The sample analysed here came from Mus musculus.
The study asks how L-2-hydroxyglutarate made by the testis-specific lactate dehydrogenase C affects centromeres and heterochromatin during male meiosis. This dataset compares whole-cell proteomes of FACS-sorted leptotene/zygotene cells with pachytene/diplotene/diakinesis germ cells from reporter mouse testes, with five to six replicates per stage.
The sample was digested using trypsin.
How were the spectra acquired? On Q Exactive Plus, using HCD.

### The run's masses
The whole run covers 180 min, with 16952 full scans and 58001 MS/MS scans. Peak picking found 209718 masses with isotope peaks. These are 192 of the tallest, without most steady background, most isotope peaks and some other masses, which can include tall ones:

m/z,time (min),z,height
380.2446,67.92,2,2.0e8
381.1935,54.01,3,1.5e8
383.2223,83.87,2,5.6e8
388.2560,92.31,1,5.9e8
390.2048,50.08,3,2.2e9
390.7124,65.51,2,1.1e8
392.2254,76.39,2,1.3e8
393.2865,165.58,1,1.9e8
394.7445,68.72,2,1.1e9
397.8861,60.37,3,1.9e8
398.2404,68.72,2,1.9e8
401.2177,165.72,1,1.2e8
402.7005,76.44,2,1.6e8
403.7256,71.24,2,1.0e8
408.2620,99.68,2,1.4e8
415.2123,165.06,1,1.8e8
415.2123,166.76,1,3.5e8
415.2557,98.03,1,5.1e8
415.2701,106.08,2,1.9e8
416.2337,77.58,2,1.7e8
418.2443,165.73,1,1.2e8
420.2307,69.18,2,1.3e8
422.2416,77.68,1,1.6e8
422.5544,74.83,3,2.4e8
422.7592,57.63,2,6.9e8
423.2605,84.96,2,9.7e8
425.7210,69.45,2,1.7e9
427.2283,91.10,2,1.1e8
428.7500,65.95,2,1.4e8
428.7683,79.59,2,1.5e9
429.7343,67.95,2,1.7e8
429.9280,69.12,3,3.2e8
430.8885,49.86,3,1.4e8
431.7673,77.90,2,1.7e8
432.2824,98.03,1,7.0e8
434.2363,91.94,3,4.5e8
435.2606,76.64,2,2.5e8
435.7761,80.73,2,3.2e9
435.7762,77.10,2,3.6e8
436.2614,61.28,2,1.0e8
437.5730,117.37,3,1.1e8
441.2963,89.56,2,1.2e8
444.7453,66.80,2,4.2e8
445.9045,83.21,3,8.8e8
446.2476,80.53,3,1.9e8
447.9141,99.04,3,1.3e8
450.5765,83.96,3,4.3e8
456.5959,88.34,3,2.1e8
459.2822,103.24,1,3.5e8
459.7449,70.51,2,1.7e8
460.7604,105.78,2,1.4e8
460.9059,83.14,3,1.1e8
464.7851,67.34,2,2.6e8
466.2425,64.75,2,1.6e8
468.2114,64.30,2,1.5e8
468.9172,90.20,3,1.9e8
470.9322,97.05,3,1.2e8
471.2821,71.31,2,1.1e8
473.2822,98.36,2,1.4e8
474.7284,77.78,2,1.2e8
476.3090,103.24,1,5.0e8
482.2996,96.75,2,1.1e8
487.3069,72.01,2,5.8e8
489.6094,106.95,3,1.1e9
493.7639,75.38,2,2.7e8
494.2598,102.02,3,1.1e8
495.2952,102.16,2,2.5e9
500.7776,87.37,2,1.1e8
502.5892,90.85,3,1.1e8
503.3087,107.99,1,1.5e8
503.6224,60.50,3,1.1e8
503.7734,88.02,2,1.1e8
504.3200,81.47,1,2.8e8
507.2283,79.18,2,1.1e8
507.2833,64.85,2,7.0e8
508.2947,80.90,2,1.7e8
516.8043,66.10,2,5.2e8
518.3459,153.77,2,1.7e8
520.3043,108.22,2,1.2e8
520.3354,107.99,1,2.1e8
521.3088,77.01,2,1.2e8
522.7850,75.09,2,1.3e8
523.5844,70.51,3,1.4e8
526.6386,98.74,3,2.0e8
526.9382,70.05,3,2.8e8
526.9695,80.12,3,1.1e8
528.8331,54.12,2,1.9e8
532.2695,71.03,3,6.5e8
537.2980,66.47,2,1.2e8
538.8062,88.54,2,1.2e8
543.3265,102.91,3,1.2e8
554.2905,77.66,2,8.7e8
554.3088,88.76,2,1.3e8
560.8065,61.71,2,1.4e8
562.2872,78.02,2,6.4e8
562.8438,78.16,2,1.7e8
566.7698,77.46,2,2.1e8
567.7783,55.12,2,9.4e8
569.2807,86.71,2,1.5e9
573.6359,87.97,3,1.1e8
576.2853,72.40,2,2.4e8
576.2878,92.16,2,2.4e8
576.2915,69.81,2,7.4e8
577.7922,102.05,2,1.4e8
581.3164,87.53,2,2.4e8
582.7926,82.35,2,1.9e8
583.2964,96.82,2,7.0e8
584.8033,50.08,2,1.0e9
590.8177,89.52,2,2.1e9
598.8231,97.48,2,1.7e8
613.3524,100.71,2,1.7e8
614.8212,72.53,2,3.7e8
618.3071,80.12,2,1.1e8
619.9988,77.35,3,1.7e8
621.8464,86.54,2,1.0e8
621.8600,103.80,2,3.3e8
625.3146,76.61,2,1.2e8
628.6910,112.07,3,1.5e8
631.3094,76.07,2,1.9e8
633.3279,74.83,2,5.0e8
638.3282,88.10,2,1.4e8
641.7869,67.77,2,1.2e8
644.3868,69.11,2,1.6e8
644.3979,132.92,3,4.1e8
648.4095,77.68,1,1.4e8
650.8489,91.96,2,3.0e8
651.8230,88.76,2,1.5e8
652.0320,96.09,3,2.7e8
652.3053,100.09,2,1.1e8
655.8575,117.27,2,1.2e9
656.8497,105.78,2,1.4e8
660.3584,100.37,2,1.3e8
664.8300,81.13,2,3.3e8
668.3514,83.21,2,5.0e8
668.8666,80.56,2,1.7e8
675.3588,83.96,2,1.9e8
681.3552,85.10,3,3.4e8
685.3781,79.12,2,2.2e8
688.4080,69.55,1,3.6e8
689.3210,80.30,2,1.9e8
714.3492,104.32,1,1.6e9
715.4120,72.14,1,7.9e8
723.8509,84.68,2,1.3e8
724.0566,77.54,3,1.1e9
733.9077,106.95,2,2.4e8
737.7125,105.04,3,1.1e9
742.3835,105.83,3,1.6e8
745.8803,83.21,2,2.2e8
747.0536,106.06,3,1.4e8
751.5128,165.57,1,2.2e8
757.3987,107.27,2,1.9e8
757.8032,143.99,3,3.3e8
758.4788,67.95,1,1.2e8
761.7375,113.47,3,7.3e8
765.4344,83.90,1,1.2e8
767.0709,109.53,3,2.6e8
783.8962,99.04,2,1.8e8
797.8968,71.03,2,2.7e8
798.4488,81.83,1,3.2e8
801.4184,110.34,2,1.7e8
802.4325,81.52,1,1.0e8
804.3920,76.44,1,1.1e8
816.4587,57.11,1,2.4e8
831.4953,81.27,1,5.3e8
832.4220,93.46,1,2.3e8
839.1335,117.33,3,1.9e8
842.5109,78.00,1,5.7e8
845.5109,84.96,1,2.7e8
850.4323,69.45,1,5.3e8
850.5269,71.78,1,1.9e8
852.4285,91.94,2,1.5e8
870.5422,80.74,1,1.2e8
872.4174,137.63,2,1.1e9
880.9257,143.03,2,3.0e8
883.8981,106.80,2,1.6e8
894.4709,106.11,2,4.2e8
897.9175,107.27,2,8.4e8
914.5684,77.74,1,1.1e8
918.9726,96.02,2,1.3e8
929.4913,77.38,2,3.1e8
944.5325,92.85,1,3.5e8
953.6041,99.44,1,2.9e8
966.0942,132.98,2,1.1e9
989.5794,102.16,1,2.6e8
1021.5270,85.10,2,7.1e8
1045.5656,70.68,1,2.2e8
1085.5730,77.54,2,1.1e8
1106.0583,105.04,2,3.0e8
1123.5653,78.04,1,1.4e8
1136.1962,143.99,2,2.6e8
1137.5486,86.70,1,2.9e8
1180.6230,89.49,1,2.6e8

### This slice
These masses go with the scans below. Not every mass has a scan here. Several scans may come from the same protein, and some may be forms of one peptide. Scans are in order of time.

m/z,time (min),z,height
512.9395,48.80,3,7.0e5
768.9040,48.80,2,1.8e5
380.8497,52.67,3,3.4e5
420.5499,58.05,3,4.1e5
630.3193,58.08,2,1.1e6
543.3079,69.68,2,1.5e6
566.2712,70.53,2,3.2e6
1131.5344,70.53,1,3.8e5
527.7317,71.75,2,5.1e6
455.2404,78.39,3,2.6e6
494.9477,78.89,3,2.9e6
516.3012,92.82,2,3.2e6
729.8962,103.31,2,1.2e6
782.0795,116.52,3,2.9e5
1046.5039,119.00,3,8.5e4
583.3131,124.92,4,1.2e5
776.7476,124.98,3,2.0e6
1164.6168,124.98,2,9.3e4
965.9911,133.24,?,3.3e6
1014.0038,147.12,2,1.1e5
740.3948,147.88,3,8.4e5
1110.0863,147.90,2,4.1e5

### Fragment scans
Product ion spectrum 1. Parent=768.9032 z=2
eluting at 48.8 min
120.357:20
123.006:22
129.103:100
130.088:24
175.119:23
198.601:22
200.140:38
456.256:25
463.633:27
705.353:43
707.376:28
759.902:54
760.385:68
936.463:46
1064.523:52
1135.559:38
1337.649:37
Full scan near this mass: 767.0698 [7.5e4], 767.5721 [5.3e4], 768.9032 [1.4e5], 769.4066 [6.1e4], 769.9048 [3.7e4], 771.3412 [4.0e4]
Leading candidate: KATTAQQTSLSSGTR (prob. 0.90)
Peaks accounted for: 175.119 -> y1 | 200.140 -> b2 | 759.902 -> p-H2O^2+ | 760.385 -> p-NH3^2+ | 936.463 -> y9 | 1064.523 -> y10 | 1135.559 -> y11 | 1337.649 -> y13

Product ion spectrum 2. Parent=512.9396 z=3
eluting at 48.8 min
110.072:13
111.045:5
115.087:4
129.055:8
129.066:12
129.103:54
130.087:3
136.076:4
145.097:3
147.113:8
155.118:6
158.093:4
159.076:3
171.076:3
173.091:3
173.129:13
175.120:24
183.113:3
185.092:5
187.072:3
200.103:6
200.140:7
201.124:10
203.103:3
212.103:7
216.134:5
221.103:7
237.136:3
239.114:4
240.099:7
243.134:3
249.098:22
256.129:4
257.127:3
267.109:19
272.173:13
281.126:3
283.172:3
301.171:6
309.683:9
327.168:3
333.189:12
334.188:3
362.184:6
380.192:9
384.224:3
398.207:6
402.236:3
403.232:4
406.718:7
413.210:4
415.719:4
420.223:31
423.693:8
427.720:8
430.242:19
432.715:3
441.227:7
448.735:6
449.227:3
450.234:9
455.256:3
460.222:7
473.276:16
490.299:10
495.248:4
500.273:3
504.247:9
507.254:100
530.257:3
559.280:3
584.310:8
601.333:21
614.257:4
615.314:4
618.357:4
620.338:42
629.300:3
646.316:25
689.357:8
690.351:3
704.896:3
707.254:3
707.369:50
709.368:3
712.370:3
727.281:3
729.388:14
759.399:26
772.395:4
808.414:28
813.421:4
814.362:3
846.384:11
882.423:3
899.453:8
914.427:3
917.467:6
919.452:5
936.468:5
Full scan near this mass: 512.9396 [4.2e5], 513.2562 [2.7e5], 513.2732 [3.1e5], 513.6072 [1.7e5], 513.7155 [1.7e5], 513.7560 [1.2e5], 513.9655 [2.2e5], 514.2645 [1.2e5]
Same neutral mass as scan 1, at another charge and at about the same time. Recurring here: scan 1's b2, y1 and y9.
Leading candidate: KATTAQQTSLSSGTR (prob. 0.99)
Peaks accounted for: 145.097 -> internal-AT-CO | 158.093 -> y1-NH3 | 159.076 -> internal-GT | 173.091 -> internal-AT | 173.129 -> internal-SL-CO | 175.120 -> y1 | 183.113 -> b2-NH3 | 185.092 -> internal-TT-H2O | 200.103 -> internal-AQ | 200.140 -> b2 | 201.124 -> internal-SL | 203.103 -> internal-TT | 237.136 -> b5^2+ | 257.127 -> internal-QQ | 283.172 -> b3-H2O | 301.171 -> b6^2+ | 333.189 -> y3 | 384.224 -> b4-H2O | 402.236 -> b4 | 406.718 -> b8-H2O^2+ | 415.719 -> b8^2+ | 420.223 -> y4 | 450.234 -> b9-H2O^2+ | 455.256 -> b5-H2O | 460.222 -> y9-NH3^2+ | 473.276 -> b5 | 507.254 -> y5 | 559.280 -> y11-H2O^2+ | 584.310 -> b6-NH3 | 601.333 -> b6 | 620.338 -> y6 | 689.357 -> y7-H2O | 690.351 -> y7-NH3 | 707.369 -> y7 | 712.370 -> b7-NH3 | 729.388 -> b7 | 808.414 -> y8 | 813.421 -> b8-NH3 | 899.453 -> b9-H2O | 917.467 -> b9 | 919.452 -> y9-NH3 | 936.468 -> y9

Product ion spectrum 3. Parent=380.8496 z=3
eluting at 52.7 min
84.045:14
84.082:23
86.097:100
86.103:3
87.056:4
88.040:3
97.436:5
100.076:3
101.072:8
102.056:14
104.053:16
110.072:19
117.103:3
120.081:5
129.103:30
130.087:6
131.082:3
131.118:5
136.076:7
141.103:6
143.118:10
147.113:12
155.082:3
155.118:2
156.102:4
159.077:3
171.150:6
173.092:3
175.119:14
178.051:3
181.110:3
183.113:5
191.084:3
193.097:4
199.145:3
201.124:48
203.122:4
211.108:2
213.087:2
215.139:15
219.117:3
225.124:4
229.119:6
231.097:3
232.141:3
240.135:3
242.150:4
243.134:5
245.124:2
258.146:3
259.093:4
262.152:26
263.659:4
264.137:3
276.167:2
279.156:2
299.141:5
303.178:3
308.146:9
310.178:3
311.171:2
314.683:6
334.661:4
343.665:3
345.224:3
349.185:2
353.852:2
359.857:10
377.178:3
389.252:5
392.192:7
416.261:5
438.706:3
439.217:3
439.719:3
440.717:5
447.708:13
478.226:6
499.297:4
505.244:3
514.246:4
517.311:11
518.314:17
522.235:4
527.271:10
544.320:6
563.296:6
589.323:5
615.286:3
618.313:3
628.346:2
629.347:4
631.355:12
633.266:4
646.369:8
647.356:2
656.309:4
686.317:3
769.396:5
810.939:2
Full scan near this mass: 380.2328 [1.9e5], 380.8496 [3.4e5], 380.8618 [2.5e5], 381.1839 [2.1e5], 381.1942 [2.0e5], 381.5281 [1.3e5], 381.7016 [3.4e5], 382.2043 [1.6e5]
Leading candidate: DLEPAHTDSR (prob. 0.99)
Peaks accounted for: 84.045 -> Imm-E-H2O | 86.097 -> Imm-L/I | 88.040 -> a1 | 102.056 -> Imm-E | 110.072 -> Imm-H | 175.119 -> y1 | 201.124 -> a2 | 211.108 -> b2-H2O | 229.119 -> b2 | 245.124 -> y2-NH3 | 262.152 -> y2 | 299.141 -> y5-H2O^2+ | 308.146 -> y5^2+ | 334.661 -> y6-H2O^2+ | 343.665 -> y6^2+ | 377.178 -> y3 | 392.192 -> y7^2+ | 447.708 -> y8-H2O^2+ | 478.226 -> y4 | 522.235 -> internal-PAHTD | 615.286 -> y5 | 686.317 -> y6

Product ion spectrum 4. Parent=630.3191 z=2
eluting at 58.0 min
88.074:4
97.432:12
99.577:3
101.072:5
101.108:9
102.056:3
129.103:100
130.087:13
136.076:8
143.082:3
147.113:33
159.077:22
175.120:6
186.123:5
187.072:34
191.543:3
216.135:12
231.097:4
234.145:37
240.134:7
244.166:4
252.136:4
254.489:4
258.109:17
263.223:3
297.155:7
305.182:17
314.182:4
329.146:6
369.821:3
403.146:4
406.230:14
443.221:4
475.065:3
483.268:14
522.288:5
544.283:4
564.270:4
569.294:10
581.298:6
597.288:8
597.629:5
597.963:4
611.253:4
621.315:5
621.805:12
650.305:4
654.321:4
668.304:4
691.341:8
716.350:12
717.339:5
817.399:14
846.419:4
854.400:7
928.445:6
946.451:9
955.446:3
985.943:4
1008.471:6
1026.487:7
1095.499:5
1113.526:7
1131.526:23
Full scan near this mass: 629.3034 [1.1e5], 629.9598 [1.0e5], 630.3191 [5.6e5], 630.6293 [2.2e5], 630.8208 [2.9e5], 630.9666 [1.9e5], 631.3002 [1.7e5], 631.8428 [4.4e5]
Leading candidate: KGQETFYTASK (prob. 0.99)
Peaks accounted for: 101.072 -> Imm-Q | 101.108 -> a1 | 102.056 -> Imm-E | 129.103 -> y1-H2O | 130.087 -> y1-NH3 | 136.076 -> Imm-Y | 147.113 -> y1 | 159.077 -> internal-AS | 186.123 -> b2 | 216.135 -> y2-H2O | 231.097 -> internal-ET | 234.145 -> y2 | 258.109 -> internal-QE | 297.155 -> b3-NH3 | 305.182 -> y3 | 314.182 -> b3 | 406.230 -> y4 | 443.221 -> b4 | 544.283 -> b5 | 569.294 -> y5 | 621.315 -> p-H2O^2+ | 621.805 -> p-NH3^2+ | 691.341 -> b6 | 716.350 -> y6 | 817.399 -> y7 | 854.400 -> b7 | 928.445 -> y8-H2O | 946.451 -> y8 | 955.446 -> b8 | 1008.471 -> b9-H2O | 1026.487 -> b9 | 1095.499 -> b10-H2O | 1113.526 -> b10 | 1131.526 -> y10

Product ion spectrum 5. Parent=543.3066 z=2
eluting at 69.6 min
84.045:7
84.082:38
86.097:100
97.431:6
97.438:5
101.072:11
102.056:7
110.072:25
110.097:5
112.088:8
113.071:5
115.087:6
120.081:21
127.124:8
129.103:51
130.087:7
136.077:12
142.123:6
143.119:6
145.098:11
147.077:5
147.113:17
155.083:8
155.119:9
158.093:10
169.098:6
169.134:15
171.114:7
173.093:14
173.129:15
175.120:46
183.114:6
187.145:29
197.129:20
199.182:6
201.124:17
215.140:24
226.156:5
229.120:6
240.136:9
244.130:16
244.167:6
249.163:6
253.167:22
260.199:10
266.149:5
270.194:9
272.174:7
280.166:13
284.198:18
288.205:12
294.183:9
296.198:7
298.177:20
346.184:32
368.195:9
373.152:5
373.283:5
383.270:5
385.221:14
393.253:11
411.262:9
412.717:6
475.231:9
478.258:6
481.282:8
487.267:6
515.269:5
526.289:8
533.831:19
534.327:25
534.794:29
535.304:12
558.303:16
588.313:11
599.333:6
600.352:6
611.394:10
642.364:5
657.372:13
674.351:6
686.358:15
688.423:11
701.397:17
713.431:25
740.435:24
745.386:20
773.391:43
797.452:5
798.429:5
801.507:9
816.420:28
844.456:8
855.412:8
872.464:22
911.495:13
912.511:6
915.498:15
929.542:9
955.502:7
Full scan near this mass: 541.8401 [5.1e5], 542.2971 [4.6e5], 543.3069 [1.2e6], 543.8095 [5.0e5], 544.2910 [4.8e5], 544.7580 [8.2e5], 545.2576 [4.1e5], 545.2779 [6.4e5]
Leading candidate: LRDLIEGNR (prob. 0.99)
Peaks accounted for: 84.045 -> Imm-E-H2O | 86.097 -> Imm-L/I | 102.056 -> Imm-E | 112.088 -> Imm-R-NH3 | 158.093 -> y1-NH3 | 175.120 -> y1 | 253.167 -> b2-NH3 | 270.194 -> b2 | 346.184 -> y3 | 368.195 -> b3-NH3 | 385.221 -> b3 | 475.231 -> y4 | 478.258 -> y8-NH3^2+ | 481.282 -> b4-NH3 | 534.794 -> p-NH3^2+ | 588.313 -> y5 | 611.394 -> b5 | 701.397 -> y6 | 740.435 -> b6 | 797.452 -> b7 | 816.420 -> y7 | 911.495 -> b8 | 955.502 -> y8-NH3

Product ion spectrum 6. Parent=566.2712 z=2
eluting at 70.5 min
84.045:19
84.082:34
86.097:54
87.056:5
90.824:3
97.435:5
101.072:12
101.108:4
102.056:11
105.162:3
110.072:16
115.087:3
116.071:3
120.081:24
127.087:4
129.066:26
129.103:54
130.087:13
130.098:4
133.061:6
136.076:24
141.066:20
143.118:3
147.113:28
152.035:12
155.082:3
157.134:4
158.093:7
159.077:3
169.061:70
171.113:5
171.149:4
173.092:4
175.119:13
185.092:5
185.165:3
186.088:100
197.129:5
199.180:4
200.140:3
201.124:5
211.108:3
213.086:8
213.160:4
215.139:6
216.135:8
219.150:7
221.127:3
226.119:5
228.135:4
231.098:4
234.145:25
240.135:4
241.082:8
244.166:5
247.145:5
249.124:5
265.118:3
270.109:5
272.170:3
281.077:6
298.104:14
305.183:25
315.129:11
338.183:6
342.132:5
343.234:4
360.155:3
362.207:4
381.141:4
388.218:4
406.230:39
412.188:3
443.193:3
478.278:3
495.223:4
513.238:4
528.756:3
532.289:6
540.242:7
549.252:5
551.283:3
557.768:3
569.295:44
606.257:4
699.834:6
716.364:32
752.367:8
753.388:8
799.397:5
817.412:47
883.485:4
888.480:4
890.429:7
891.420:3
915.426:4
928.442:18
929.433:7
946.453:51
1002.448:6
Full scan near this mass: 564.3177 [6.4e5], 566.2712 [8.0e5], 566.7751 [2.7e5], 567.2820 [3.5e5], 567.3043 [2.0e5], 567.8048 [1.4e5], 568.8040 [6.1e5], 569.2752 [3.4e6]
Against scan 4, the neutral mass is about 128.10 Da lighter. Recurring here: that scan's y1, y2, y3, y4, y5, y6, y7 and y8. Shifted by that mass: that scan's b3 to 186.088 (b2 here), b4 to 315.129 (b3 here).
Leading candidate: GQETFYTASK (prob. 0.99)
Peaks accounted for: 84.045 -> Imm-E-H2O | 84.082 -> Imm-K-NH3 | 101.072 -> Imm-Q | 101.108 -> Imm-K | 102.056 -> Imm-E | 120.081 -> Imm-F | 129.103 -> y1-H2O | 130.087 -> y1-NH3 | 136.076 -> Imm-Y | 141.066 -> internal-AS-H2O | 147.113 -> y1 | 155.082 -> internal-TA-H2O | 158.093 -> a2 | 159.077 -> internal-AS | 169.061 -> b2-NH3 | 173.092 -> internal-TA | 186.088 -> b2 | 213.086 -> internal-ET-H2O | 216.135 -> y2-H2O | 221.127 -> internal-TF-CO | 231.098 -> internal-ET | 234.145 -> y2 | 249.124 -> internal-TF | 265.118 -> internal-YT | 298.104 -> b3-NH3 | 305.183 -> y3 | 315.129 -> b3 | 388.218 -> y4-H2O | 406.230 -> y4 | 412.188 -> internal-TFY | 513.238 -> internal-TFYT | 528.756 -> y9-H2O^2+ | 551.283 -> y5-H2O | 569.295 -> y5 | 716.364 -> y6 | 799.397 -> y7-H2O | 817.412 -> y7 | 928.442 -> y8-H2O | 929.433 -> y8-NH3 | 946.453 -> y8

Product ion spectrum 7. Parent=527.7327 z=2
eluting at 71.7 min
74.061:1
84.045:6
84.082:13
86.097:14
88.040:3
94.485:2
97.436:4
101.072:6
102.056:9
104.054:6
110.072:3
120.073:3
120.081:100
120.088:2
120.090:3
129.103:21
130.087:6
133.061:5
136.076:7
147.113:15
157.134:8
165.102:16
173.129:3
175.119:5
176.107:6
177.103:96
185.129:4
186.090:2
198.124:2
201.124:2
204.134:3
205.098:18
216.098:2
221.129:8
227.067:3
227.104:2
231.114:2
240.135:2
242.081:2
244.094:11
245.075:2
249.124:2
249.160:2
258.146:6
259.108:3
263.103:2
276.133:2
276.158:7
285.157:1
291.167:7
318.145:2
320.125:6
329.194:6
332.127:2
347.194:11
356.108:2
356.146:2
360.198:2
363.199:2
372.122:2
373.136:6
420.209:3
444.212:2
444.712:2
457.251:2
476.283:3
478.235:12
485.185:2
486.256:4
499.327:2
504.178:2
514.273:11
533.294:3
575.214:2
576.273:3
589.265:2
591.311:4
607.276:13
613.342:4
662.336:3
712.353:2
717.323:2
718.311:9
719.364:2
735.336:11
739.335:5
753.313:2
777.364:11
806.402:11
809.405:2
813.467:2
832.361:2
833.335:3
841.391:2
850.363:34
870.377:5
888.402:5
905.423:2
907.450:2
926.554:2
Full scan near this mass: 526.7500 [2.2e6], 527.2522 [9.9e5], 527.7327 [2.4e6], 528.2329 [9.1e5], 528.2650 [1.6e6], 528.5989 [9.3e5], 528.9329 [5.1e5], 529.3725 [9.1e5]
Leading candidate: GFDQEMAEK (prob. 0.99)
Peaks accounted for: 84.045 -> Imm-E-H2O | 84.082 -> Imm-K-NH3 | 88.040 -> Imm-D | 101.072 -> Imm-Q | 102.056 -> Imm-E | 104.054 -> Imm-M | 120.081 -> Imm-F | 129.103 -> y1-H2O | 130.087 -> y1-NH3 | 147.113 -> y1 | 177.103 -> a2 | 205.098 -> b2 | 216.098 -> internal-DQ-CO | 244.094 -> internal-DQ | 258.146 -> y2-H2O | 263.103 -> internal-FD | 276.158 -> y2 | 320.125 -> b3 | 332.127 -> internal-EMA | 347.194 -> y3 | 373.136 -> internal-DQE | 478.235 -> y4 | 504.178 -> internal-DQEM | 589.265 -> y5-H2O | 607.276 -> y5 | 717.323 -> y6-H2O | 718.311 -> y6-NH3 | 735.336 -> y6 | 833.335 -> y7-NH3 | 850.363 -> y7

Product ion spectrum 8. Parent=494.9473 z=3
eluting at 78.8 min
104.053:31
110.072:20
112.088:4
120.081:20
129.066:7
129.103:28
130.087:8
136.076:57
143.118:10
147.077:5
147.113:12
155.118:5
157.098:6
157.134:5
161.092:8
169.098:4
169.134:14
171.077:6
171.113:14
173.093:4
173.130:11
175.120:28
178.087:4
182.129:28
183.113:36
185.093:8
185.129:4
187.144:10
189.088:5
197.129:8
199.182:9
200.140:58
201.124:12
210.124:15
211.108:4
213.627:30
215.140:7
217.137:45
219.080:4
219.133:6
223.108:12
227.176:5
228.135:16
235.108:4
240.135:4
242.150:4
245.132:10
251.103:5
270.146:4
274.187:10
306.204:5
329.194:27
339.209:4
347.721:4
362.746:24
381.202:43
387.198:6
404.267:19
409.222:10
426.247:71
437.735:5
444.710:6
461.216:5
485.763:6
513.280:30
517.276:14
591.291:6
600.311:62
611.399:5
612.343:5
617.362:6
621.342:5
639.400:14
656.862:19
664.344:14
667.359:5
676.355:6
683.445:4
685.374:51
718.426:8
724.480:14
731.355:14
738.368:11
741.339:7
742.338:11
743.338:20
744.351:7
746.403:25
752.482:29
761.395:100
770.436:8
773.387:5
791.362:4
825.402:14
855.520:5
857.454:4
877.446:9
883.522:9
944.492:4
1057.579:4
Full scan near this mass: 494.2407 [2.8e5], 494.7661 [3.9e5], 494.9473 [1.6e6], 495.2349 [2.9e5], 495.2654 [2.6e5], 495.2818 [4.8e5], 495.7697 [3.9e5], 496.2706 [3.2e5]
Leading candidate: LGAVR[+28.0313]GGLMSSPPGR (prob. 0.85)
Peaks accounted for: 104.053 -> Imm-M | 112.088 -> Imm-R-NH3 | 143.118 -> a2 | 171.113 -> b2 | 175.120 -> y1 | 213.627 -> y4^2+ | 228.135 -> internal-GAV | 242.150 -> b3 | 329.194 -> y3 | 409.222 -> y4-NH3 | 426.247 -> y4 | 513.280 -> y5 | 600.311 -> y6 | 611.399 -> a7 | 612.343 -> y12-H2O^2+ | 621.342 -> y12^2+ | 639.400 -> b7 | 656.862 -> y13^2+ | 685.374 -> y14^2+ | 724.480 -> a8 | 731.355 -> y7 | 752.482 -> b8 | 855.520 -> a9 | 883.522 -> b9 | 1057.579 -> b11

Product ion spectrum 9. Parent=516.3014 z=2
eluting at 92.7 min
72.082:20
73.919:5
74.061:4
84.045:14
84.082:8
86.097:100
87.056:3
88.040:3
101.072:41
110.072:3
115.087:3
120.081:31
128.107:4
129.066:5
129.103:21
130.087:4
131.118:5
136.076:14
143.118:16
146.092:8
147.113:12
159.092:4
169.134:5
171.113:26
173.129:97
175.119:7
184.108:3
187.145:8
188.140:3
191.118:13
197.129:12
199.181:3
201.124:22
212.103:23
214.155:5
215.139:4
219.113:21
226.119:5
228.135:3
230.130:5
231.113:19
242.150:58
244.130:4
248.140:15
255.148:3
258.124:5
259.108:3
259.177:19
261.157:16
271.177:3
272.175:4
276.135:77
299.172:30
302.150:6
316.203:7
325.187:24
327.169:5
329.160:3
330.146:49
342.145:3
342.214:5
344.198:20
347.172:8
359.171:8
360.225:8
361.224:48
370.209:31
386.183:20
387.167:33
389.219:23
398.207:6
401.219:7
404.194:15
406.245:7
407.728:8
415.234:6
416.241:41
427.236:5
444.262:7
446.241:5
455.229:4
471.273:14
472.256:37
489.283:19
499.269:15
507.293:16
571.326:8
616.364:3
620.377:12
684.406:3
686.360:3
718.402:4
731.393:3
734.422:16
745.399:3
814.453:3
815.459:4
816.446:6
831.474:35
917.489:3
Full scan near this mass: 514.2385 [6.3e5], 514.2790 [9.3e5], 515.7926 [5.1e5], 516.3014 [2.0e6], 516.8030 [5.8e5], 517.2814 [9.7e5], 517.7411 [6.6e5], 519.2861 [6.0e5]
Leading candidate: TVPNIFVNK (prob. 0.99)
Peaks accounted for: 72.082 -> Imm-V | 74.061 -> a1 | 84.082 -> Imm-K-NH3 | 86.097 -> Imm-L/I | 87.056 -> Imm-N | 120.081 -> Imm-F | 129.103 -> y1-H2O | 130.087 -> y1-NH3 | 147.113 -> y1 | 173.129 -> a2 | 201.124 -> b2 | 244.130 -> y2-NH3 | 261.157 -> y2 | 325.187 -> internal-PNI | 342.214 -> y3-H2O | 360.225 -> y3 | 407.728 -> y7-NH3^2+ | 416.241 -> y7^2+ | 472.256 -> internal-PNIF | 489.283 -> y4-H2O | 507.293 -> y4 | 571.326 -> internal-PNIFV | 620.377 -> y5 | 734.422 -> y6 | 814.453 -> y7-NH3 | 831.474 -> y7

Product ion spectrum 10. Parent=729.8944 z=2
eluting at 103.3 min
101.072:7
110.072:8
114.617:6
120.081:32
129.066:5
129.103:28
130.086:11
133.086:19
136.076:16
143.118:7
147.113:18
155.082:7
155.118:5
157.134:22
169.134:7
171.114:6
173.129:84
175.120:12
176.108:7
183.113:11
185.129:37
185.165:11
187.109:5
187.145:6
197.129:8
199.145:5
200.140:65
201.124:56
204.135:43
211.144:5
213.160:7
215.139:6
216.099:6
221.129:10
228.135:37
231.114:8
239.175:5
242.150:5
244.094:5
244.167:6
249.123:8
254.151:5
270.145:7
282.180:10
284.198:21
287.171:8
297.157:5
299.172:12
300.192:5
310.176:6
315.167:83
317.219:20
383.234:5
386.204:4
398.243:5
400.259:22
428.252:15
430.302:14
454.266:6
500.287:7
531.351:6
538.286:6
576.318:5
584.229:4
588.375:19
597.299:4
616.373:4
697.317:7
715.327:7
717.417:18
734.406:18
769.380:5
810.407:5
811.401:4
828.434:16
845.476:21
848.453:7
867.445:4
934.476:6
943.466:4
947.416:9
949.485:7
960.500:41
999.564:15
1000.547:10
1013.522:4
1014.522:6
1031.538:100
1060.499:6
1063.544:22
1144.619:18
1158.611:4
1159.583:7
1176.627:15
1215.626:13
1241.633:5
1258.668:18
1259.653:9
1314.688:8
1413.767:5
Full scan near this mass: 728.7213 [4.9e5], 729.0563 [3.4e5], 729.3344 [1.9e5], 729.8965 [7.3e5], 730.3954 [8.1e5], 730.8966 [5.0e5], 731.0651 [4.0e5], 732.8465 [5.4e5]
Leading candidate: SLNIADQEGTLLGK (prob. 0.99)
Peaks accounted for: 101.072 -> Imm-Q | 129.103 -> y1-H2O | 130.086 -> y1-NH3 | 143.118 -> internal-LG-CO | 147.113 -> y1 | 157.134 -> internal-IA-CO | 171.114 -> internal-LG | 173.129 -> a2 | 183.113 -> b2-H2O | 185.129 -> internal-IA | 187.109 -> y2-NH3 | 187.145 -> internal-TL-CO | 197.129 -> internal-TL-H2O | 200.140 -> internal-LN-CO | 201.124 -> b2 | 204.135 -> y2 | 215.139 -> internal-TL | 216.099 -> internal-DQ-CO | 228.135 -> internal-LN | 244.094 -> internal-DQ | 284.198 -> internal-LLG | 287.171 -> a3 | 297.157 -> b3-H2O | 299.172 -> internal-NIA | 300.192 -> y3-NH3 | 315.167 -> b3 | 317.219 -> y3 | 400.259 -> a4 | 428.252 -> b4 | 430.302 -> y4 | 531.351 -> y5 | 588.375 -> y6 | 717.417 -> y7 | 845.476 -> y8 | 943.466 -> y9-NH3 | 960.500 -> y9 | 1013.522 -> y10-H2O | 1014.522 -> y10-NH3 | 1031.538 -> y10 | 1144.619 -> y11 | 1241.633 -> y12-NH3 | 1258.668 -> y12

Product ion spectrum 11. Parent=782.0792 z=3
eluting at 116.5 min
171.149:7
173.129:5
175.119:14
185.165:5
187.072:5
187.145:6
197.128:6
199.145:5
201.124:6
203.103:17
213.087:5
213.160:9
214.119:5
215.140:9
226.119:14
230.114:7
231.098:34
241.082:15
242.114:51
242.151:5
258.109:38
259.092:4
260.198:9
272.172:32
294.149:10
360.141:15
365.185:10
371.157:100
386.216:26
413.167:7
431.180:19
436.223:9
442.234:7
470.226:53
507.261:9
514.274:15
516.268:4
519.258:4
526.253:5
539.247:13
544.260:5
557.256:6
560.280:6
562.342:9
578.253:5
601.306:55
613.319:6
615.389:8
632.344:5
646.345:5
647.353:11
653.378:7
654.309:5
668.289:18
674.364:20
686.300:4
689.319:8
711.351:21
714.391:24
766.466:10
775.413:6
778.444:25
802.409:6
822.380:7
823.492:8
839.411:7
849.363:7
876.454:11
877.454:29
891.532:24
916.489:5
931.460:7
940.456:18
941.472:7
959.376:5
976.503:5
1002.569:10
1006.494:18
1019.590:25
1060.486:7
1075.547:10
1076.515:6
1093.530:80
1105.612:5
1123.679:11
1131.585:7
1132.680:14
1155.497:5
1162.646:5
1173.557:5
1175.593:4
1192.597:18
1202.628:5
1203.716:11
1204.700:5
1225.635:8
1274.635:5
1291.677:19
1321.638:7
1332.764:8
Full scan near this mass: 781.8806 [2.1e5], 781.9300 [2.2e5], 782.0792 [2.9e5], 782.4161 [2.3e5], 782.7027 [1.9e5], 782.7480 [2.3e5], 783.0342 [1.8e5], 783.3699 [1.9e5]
Leading candidate: VVGFHLLGPNAGEITQGFAAAM[+15.9949]K (prob. 0.90)
Peaks accounted for: 171.149 -> a2 | 199.145 -> b2 | 294.149 -> y2 | 365.185 -> y3 | 436.223 -> y4 | 507.261 -> y5 | 646.345 -> b13^2+ | 647.353 -> y7-CH4SO | 653.378 -> b6 | 711.351 -> y7 | 766.466 -> b7 | 775.413 -> y8-CH4SO | 822.380 -> y8-NH3 | 823.492 -> b8 | 839.411 -> y8 | 876.454 -> y9-CH4SO | 940.456 -> y9 | 1105.612 -> b11 | 1162.646 -> b12 | 1291.677 -> b13
Probably co-isolated: TEEALQLYNQIIK, charge 2, m/z 781.93; its peaks: 231.098 -> b2 | 260.198 -> y2 | 360.141 -> b3 | 431.180 -> b4 | 544.260 -> b5 | 778.444 -> y6 | 891.532 -> y7 | 1019.590 -> y8 | 1132.680 -> y9 | 1203.716 -> y10

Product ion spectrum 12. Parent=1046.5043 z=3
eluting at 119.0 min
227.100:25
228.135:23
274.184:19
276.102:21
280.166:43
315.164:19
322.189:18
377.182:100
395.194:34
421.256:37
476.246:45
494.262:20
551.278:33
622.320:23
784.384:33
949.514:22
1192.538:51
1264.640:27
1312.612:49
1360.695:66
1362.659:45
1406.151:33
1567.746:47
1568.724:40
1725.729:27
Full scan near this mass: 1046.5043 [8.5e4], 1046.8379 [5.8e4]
Leading candidate: EPVSVGALSEGEGLGADGPEQKEDTFDVFR picked at isotope +2 (prob. 0.60)
Peaks accounted for: 227.100 -> b2 | 228.135 -> internal-VGA | 315.164 -> internal-SVGA | 322.189 -> y2 | 395.194 -> b4-H2O | 421.256 -> y3 | 494.262 -> b5-H2O | 551.278 -> b6-H2O | 622.320 -> b7-H2O | 784.384 -> y6 | 1312.612 -> y25^2+ | 1567.746 -> y13 | 1568.724 -> b17

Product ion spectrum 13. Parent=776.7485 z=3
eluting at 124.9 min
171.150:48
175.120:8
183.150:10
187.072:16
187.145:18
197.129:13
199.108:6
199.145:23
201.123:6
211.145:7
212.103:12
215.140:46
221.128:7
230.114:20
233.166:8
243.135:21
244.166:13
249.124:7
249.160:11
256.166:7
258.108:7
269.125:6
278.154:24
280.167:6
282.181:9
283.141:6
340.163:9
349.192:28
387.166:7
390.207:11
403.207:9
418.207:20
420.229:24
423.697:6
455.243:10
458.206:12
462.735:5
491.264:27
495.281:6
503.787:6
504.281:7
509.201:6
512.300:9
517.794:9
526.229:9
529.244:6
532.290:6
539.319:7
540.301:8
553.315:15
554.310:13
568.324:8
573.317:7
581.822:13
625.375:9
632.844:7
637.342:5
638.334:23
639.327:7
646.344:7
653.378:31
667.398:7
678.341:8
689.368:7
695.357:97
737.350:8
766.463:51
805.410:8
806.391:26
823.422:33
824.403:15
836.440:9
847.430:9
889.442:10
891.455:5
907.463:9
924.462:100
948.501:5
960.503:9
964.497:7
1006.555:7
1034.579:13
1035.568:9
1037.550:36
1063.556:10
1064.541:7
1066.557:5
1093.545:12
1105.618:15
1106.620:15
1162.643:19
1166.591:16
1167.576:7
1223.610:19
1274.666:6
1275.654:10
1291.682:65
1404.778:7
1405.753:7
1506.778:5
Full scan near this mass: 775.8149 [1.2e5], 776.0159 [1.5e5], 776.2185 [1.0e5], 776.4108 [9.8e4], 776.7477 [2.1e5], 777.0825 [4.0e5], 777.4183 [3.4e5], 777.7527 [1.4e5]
Relative to scan 11, the neutral mass is about 15.99 Da lighter. Shared peaks include that scan's b2, b6, b7, b11, b12, b13 and b13^2+. Shifted by that mass: scan 11's y2 to 278.154, y3 to 349.192, y4 to 420.229, y5 to 491.264, y7 to 695.357.
Leading candidate: VVGFHLLGPNAGEITQGFAAAMK (prob. 0.99)
Peaks accounted for: 171.150 -> a2 | 187.072 -> internal-GE | 187.145 -> internal-IT-CO | 197.129 -> internal-IT-H2O | 199.145 -> b2 | 212.103 -> internal-PN | 215.140 -> internal-IT | 230.114 -> internal-TQ | 243.135 -> internal-EI | 256.166 -> b3 | 258.108 -> internal-AGE | 269.125 -> internal-GPN | 278.154 -> y2 | 283.141 -> internal-PNA | 340.163 -> internal-GPNA | 349.192 -> y3 | 403.207 -> y4-NH3 | 420.229 -> y4 | 455.243 -> internal-GFHL | 462.735 -> y9^2+ | 491.264 -> y5 | 517.794 -> b10^2+ | 553.315 -> b11^2+ | 581.822 -> b12^2+ | 637.342 -> b13-H2O^2+ | 638.334 -> y6 | 646.344 -> b13^2+ | 653.378 -> b6 | 695.357 -> y7 | 766.463 -> b7 | 806.391 -> y8-NH3 | 823.422 -> y8 | 924.462 -> y9 | 1034.579 -> b10 | 1037.550 -> y10 | 1105.618 -> b11 | 1106.620 -> b11 isotope | 1162.643 -> b12 | 1166.591 -> y11 | 1223.610 -> y12 | 1274.666 -> b13-NH3 | 1291.682 -> b13 | 1404.778 -> b14

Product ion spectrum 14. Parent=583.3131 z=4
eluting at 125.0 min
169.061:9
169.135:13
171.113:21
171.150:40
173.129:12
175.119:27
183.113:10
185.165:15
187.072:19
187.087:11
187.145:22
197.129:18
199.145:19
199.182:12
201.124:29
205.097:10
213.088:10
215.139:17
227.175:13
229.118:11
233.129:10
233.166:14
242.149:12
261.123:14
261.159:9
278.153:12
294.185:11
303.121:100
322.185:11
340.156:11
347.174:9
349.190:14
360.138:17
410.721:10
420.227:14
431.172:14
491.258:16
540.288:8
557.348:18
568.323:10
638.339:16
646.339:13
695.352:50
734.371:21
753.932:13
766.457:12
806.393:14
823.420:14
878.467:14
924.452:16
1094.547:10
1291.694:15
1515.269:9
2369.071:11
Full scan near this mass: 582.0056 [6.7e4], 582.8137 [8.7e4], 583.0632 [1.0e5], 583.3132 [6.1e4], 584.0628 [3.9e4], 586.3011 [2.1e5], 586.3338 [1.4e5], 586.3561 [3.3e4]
Leading candidate: VVGFHLLGPNAGEITQGFAAAMK picked at isotope +2 (prob. 0.99)
Peaks accounted for: 171.150 -> a2 | 199.145 -> b2 | 261.123 -> y2-NH3 | 278.153 -> y2 | 349.190 -> y3 | 420.227 -> y4 | 491.258 -> y5 | 540.288 -> b5 | 638.339 -> y6 | 646.339 -> b13^2+ | 695.352 -> y7 | 766.457 -> b7 | 806.393 -> y8-NH3 | 823.420 -> y8 | 924.452 -> y9 | 1291.694 -> b13

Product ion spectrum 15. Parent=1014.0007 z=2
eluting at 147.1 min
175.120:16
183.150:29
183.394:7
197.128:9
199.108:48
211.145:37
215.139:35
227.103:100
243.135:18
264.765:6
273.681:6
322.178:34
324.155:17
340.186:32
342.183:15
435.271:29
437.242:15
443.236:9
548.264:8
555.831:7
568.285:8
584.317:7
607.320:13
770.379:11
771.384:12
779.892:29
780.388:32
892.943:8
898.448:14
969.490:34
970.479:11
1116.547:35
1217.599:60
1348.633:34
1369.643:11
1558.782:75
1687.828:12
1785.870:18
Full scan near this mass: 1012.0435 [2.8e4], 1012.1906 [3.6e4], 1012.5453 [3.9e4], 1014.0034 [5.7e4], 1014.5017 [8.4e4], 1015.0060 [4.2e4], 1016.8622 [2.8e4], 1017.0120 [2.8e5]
Leading candidate: ELPEPLMTFAQYGDFLR (prob. 0.99)
Peaks accounted for: 175.120 -> y1 | 183.150 -> internal-LP-CO | 199.108 -> internal-PE-CO | 211.145 -> internal-LP | 215.139 -> a2 | 227.103 -> internal-PE | 243.135 -> b2 | 322.178 -> b3-H2O | 324.155 -> internal-PEP | 340.186 -> b3 | 342.183 -> internal-PLM | 435.271 -> y3 | 437.242 -> internal-LPEP | 443.236 -> internal-PLMT | 548.264 -> b5-H2O | 568.285 -> internal-PEPLM | 607.320 -> y5 | 770.379 -> y6 | 771.384 -> y13-NH3^2+ | 779.892 -> y13^2+ | 780.388 -> y13^2+ isotope | 892.943 -> y15^2+ | 898.448 -> y7 | 969.490 -> y8 | 1116.547 -> y9 | 1217.599 -> y10 | 1348.633 -> y11 | 1558.782 -> y13 | 1687.828 -> y14

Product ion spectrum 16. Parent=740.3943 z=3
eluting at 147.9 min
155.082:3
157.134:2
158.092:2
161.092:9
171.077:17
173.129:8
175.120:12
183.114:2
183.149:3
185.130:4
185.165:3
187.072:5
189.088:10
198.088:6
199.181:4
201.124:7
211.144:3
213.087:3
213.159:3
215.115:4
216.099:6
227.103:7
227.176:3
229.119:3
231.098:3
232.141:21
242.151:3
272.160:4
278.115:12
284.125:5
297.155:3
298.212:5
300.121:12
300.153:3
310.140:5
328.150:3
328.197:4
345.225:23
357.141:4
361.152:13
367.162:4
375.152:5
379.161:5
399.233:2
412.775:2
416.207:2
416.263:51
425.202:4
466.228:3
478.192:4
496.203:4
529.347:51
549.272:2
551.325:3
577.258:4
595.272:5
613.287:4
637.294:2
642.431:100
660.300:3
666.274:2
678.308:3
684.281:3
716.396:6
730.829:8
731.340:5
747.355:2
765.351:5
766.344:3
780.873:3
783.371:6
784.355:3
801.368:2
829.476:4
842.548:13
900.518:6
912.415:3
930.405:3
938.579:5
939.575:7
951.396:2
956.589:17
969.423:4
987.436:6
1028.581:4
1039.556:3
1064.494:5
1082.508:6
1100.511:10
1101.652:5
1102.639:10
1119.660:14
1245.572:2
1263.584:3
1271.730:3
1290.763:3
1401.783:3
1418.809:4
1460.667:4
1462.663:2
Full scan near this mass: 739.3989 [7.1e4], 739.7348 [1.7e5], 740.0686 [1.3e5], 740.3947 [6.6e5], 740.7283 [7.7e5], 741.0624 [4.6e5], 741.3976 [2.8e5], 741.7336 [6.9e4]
Leading candidate: STEGPETVEGIYNTVLLAIGR (prob. 0.99)
Peaks accounted for: 155.082 -> internal-GP | 157.134 -> internal-LA-CO | 158.092 -> y1-NH3 | 161.092 -> a2 | 171.077 -> b2-H2O | 173.129 -> internal-TV-CO | 175.120 -> y1 | 183.114 -> internal-TV-H2O | 185.130 -> internal-LA | 185.165 -> internal-VL-CO | 187.072 -> internal-EG | 189.088 -> b2 | 198.088 -> internal-NT-H2O | 199.181 -> internal-LL-CO | 201.124 -> internal-TV | 213.087 -> internal-TE-H2O | 213.159 -> internal-VL | 215.115 -> y2-NH3 | 216.099 -> internal-NT | 227.103 -> internal-PE | 227.176 -> internal-LL | 229.119 -> internal-VE | 231.098 -> internal-TE | 232.141 -> y2 | 242.151 -> internal-AIG | 278.115 -> internal-YN | 284.125 -> internal-EGP | 298.212 -> internal-LLA | 300.121 -> b3-H2O | 310.140 -> internal-PET-H2O | 328.150 -> internal-PET | 328.197 -> y3-NH3 | 345.225 -> y3 | 357.141 -> b4-H2O | 361.152 -> internal-YNT-H2O | 375.152 -> b4 | 379.161 -> internal-YNT | 399.233 -> y4-NH3 | 412.775 -> y8-H2O^2+ | 416.263 -> y4 | 529.347 -> y5 | 551.325 -> y10-H2O^2+ | 613.287 -> internal-PETVEG | 642.431 -> y6 | 684.281 -> b7-H2O | 801.368 -> b8 | 842.548 -> y8 | 930.405 -> b9 | 938.579 -> y9-H2O | 956.589 -> y9 | 969.423 -> b10-H2O | 987.436 -> b10 | 1082.508 -> b11-H2O | 1100.511 -> b11 | 1101.652 -> y10-H2O | 1102.639 -> y10-NH3 | 1119.660 -> y10 | 1245.572 -> b12-H2O | 1263.584 -> b12 | 1401.783 -> y13-NH3 | 1418.809 -> y13 | 1460.667 -> b14-H2O

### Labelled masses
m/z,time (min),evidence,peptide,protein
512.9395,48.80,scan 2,KATTAQQTSLSSGTR,Sugp2
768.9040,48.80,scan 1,KATTAQQTSLSSGTR,Sugp2
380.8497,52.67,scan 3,DLEPAHTDSR,Sugp2
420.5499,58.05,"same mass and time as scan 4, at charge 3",KGQETFYTASK,Txnrd3
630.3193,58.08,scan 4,KGQETFYTASK,Txnrd3
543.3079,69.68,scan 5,LRDLIEGNR,Txnrd3
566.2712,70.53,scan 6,GQETFYTASK,Txnrd3
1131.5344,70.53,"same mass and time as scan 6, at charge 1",GQETFYTASK,Txnrd3
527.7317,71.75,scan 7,GFDQEMAEK,Txnrd3
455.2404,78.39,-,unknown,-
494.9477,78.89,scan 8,LGAVR[+28.0313]GGLMSSPPGR,Txnrd3
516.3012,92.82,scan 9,TVPNIFVNK,Txnrd3
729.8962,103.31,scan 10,SLNIADQEGTLLGK,Sugp2
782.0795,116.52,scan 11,VVGFHLLGPNAGEITQGFAAAM[+15.9949]K,Txnrd3
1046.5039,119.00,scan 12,EPVSVGALSEGEGLGADGPEQKEDTFDVFR picked at isotope +2 (uncertain),"Sugp2, if the peptide is right"
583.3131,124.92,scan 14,VVGFHLLGPNAGEITQGFAAAMK picked at isotope +2,Txnrd3
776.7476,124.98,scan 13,VVGFHLLGPNAGEITQGFAAAMK,Txnrd3
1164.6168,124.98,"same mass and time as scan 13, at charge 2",VVGFHLLGPNAGEITQGFAAAMK,Txnrd3
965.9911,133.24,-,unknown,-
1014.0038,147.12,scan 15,ELPEPLMTFAQYGDFLR,Myo9b
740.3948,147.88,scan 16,STEGPETVEGIYNTVLLAIGR,Txnrd3
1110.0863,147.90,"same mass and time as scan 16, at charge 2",STEGPETVEGIYNTVLLAIGR,Txnrd3

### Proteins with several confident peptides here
- Scans 1, 2, 3 and 10: 3 peptides of SURP and G-patch domain-containing protein 2 (Sugp2, Q8CH09). These scans cover residues 107-116, 206-219 and 678-692 of its 1067 residues. Scan 12 may belong here too.
- Scans 4, 5, 6, 7, 8, 9, 11, 13, 14 and 16: 8 peptides of Thioredoxin reductase 3 (Txnrd3, Q99MD6). These scans cover residues 30-44, 68-76, 128-136, 299-309, 380-388, 426-446 and 588-610 of its 652 residues.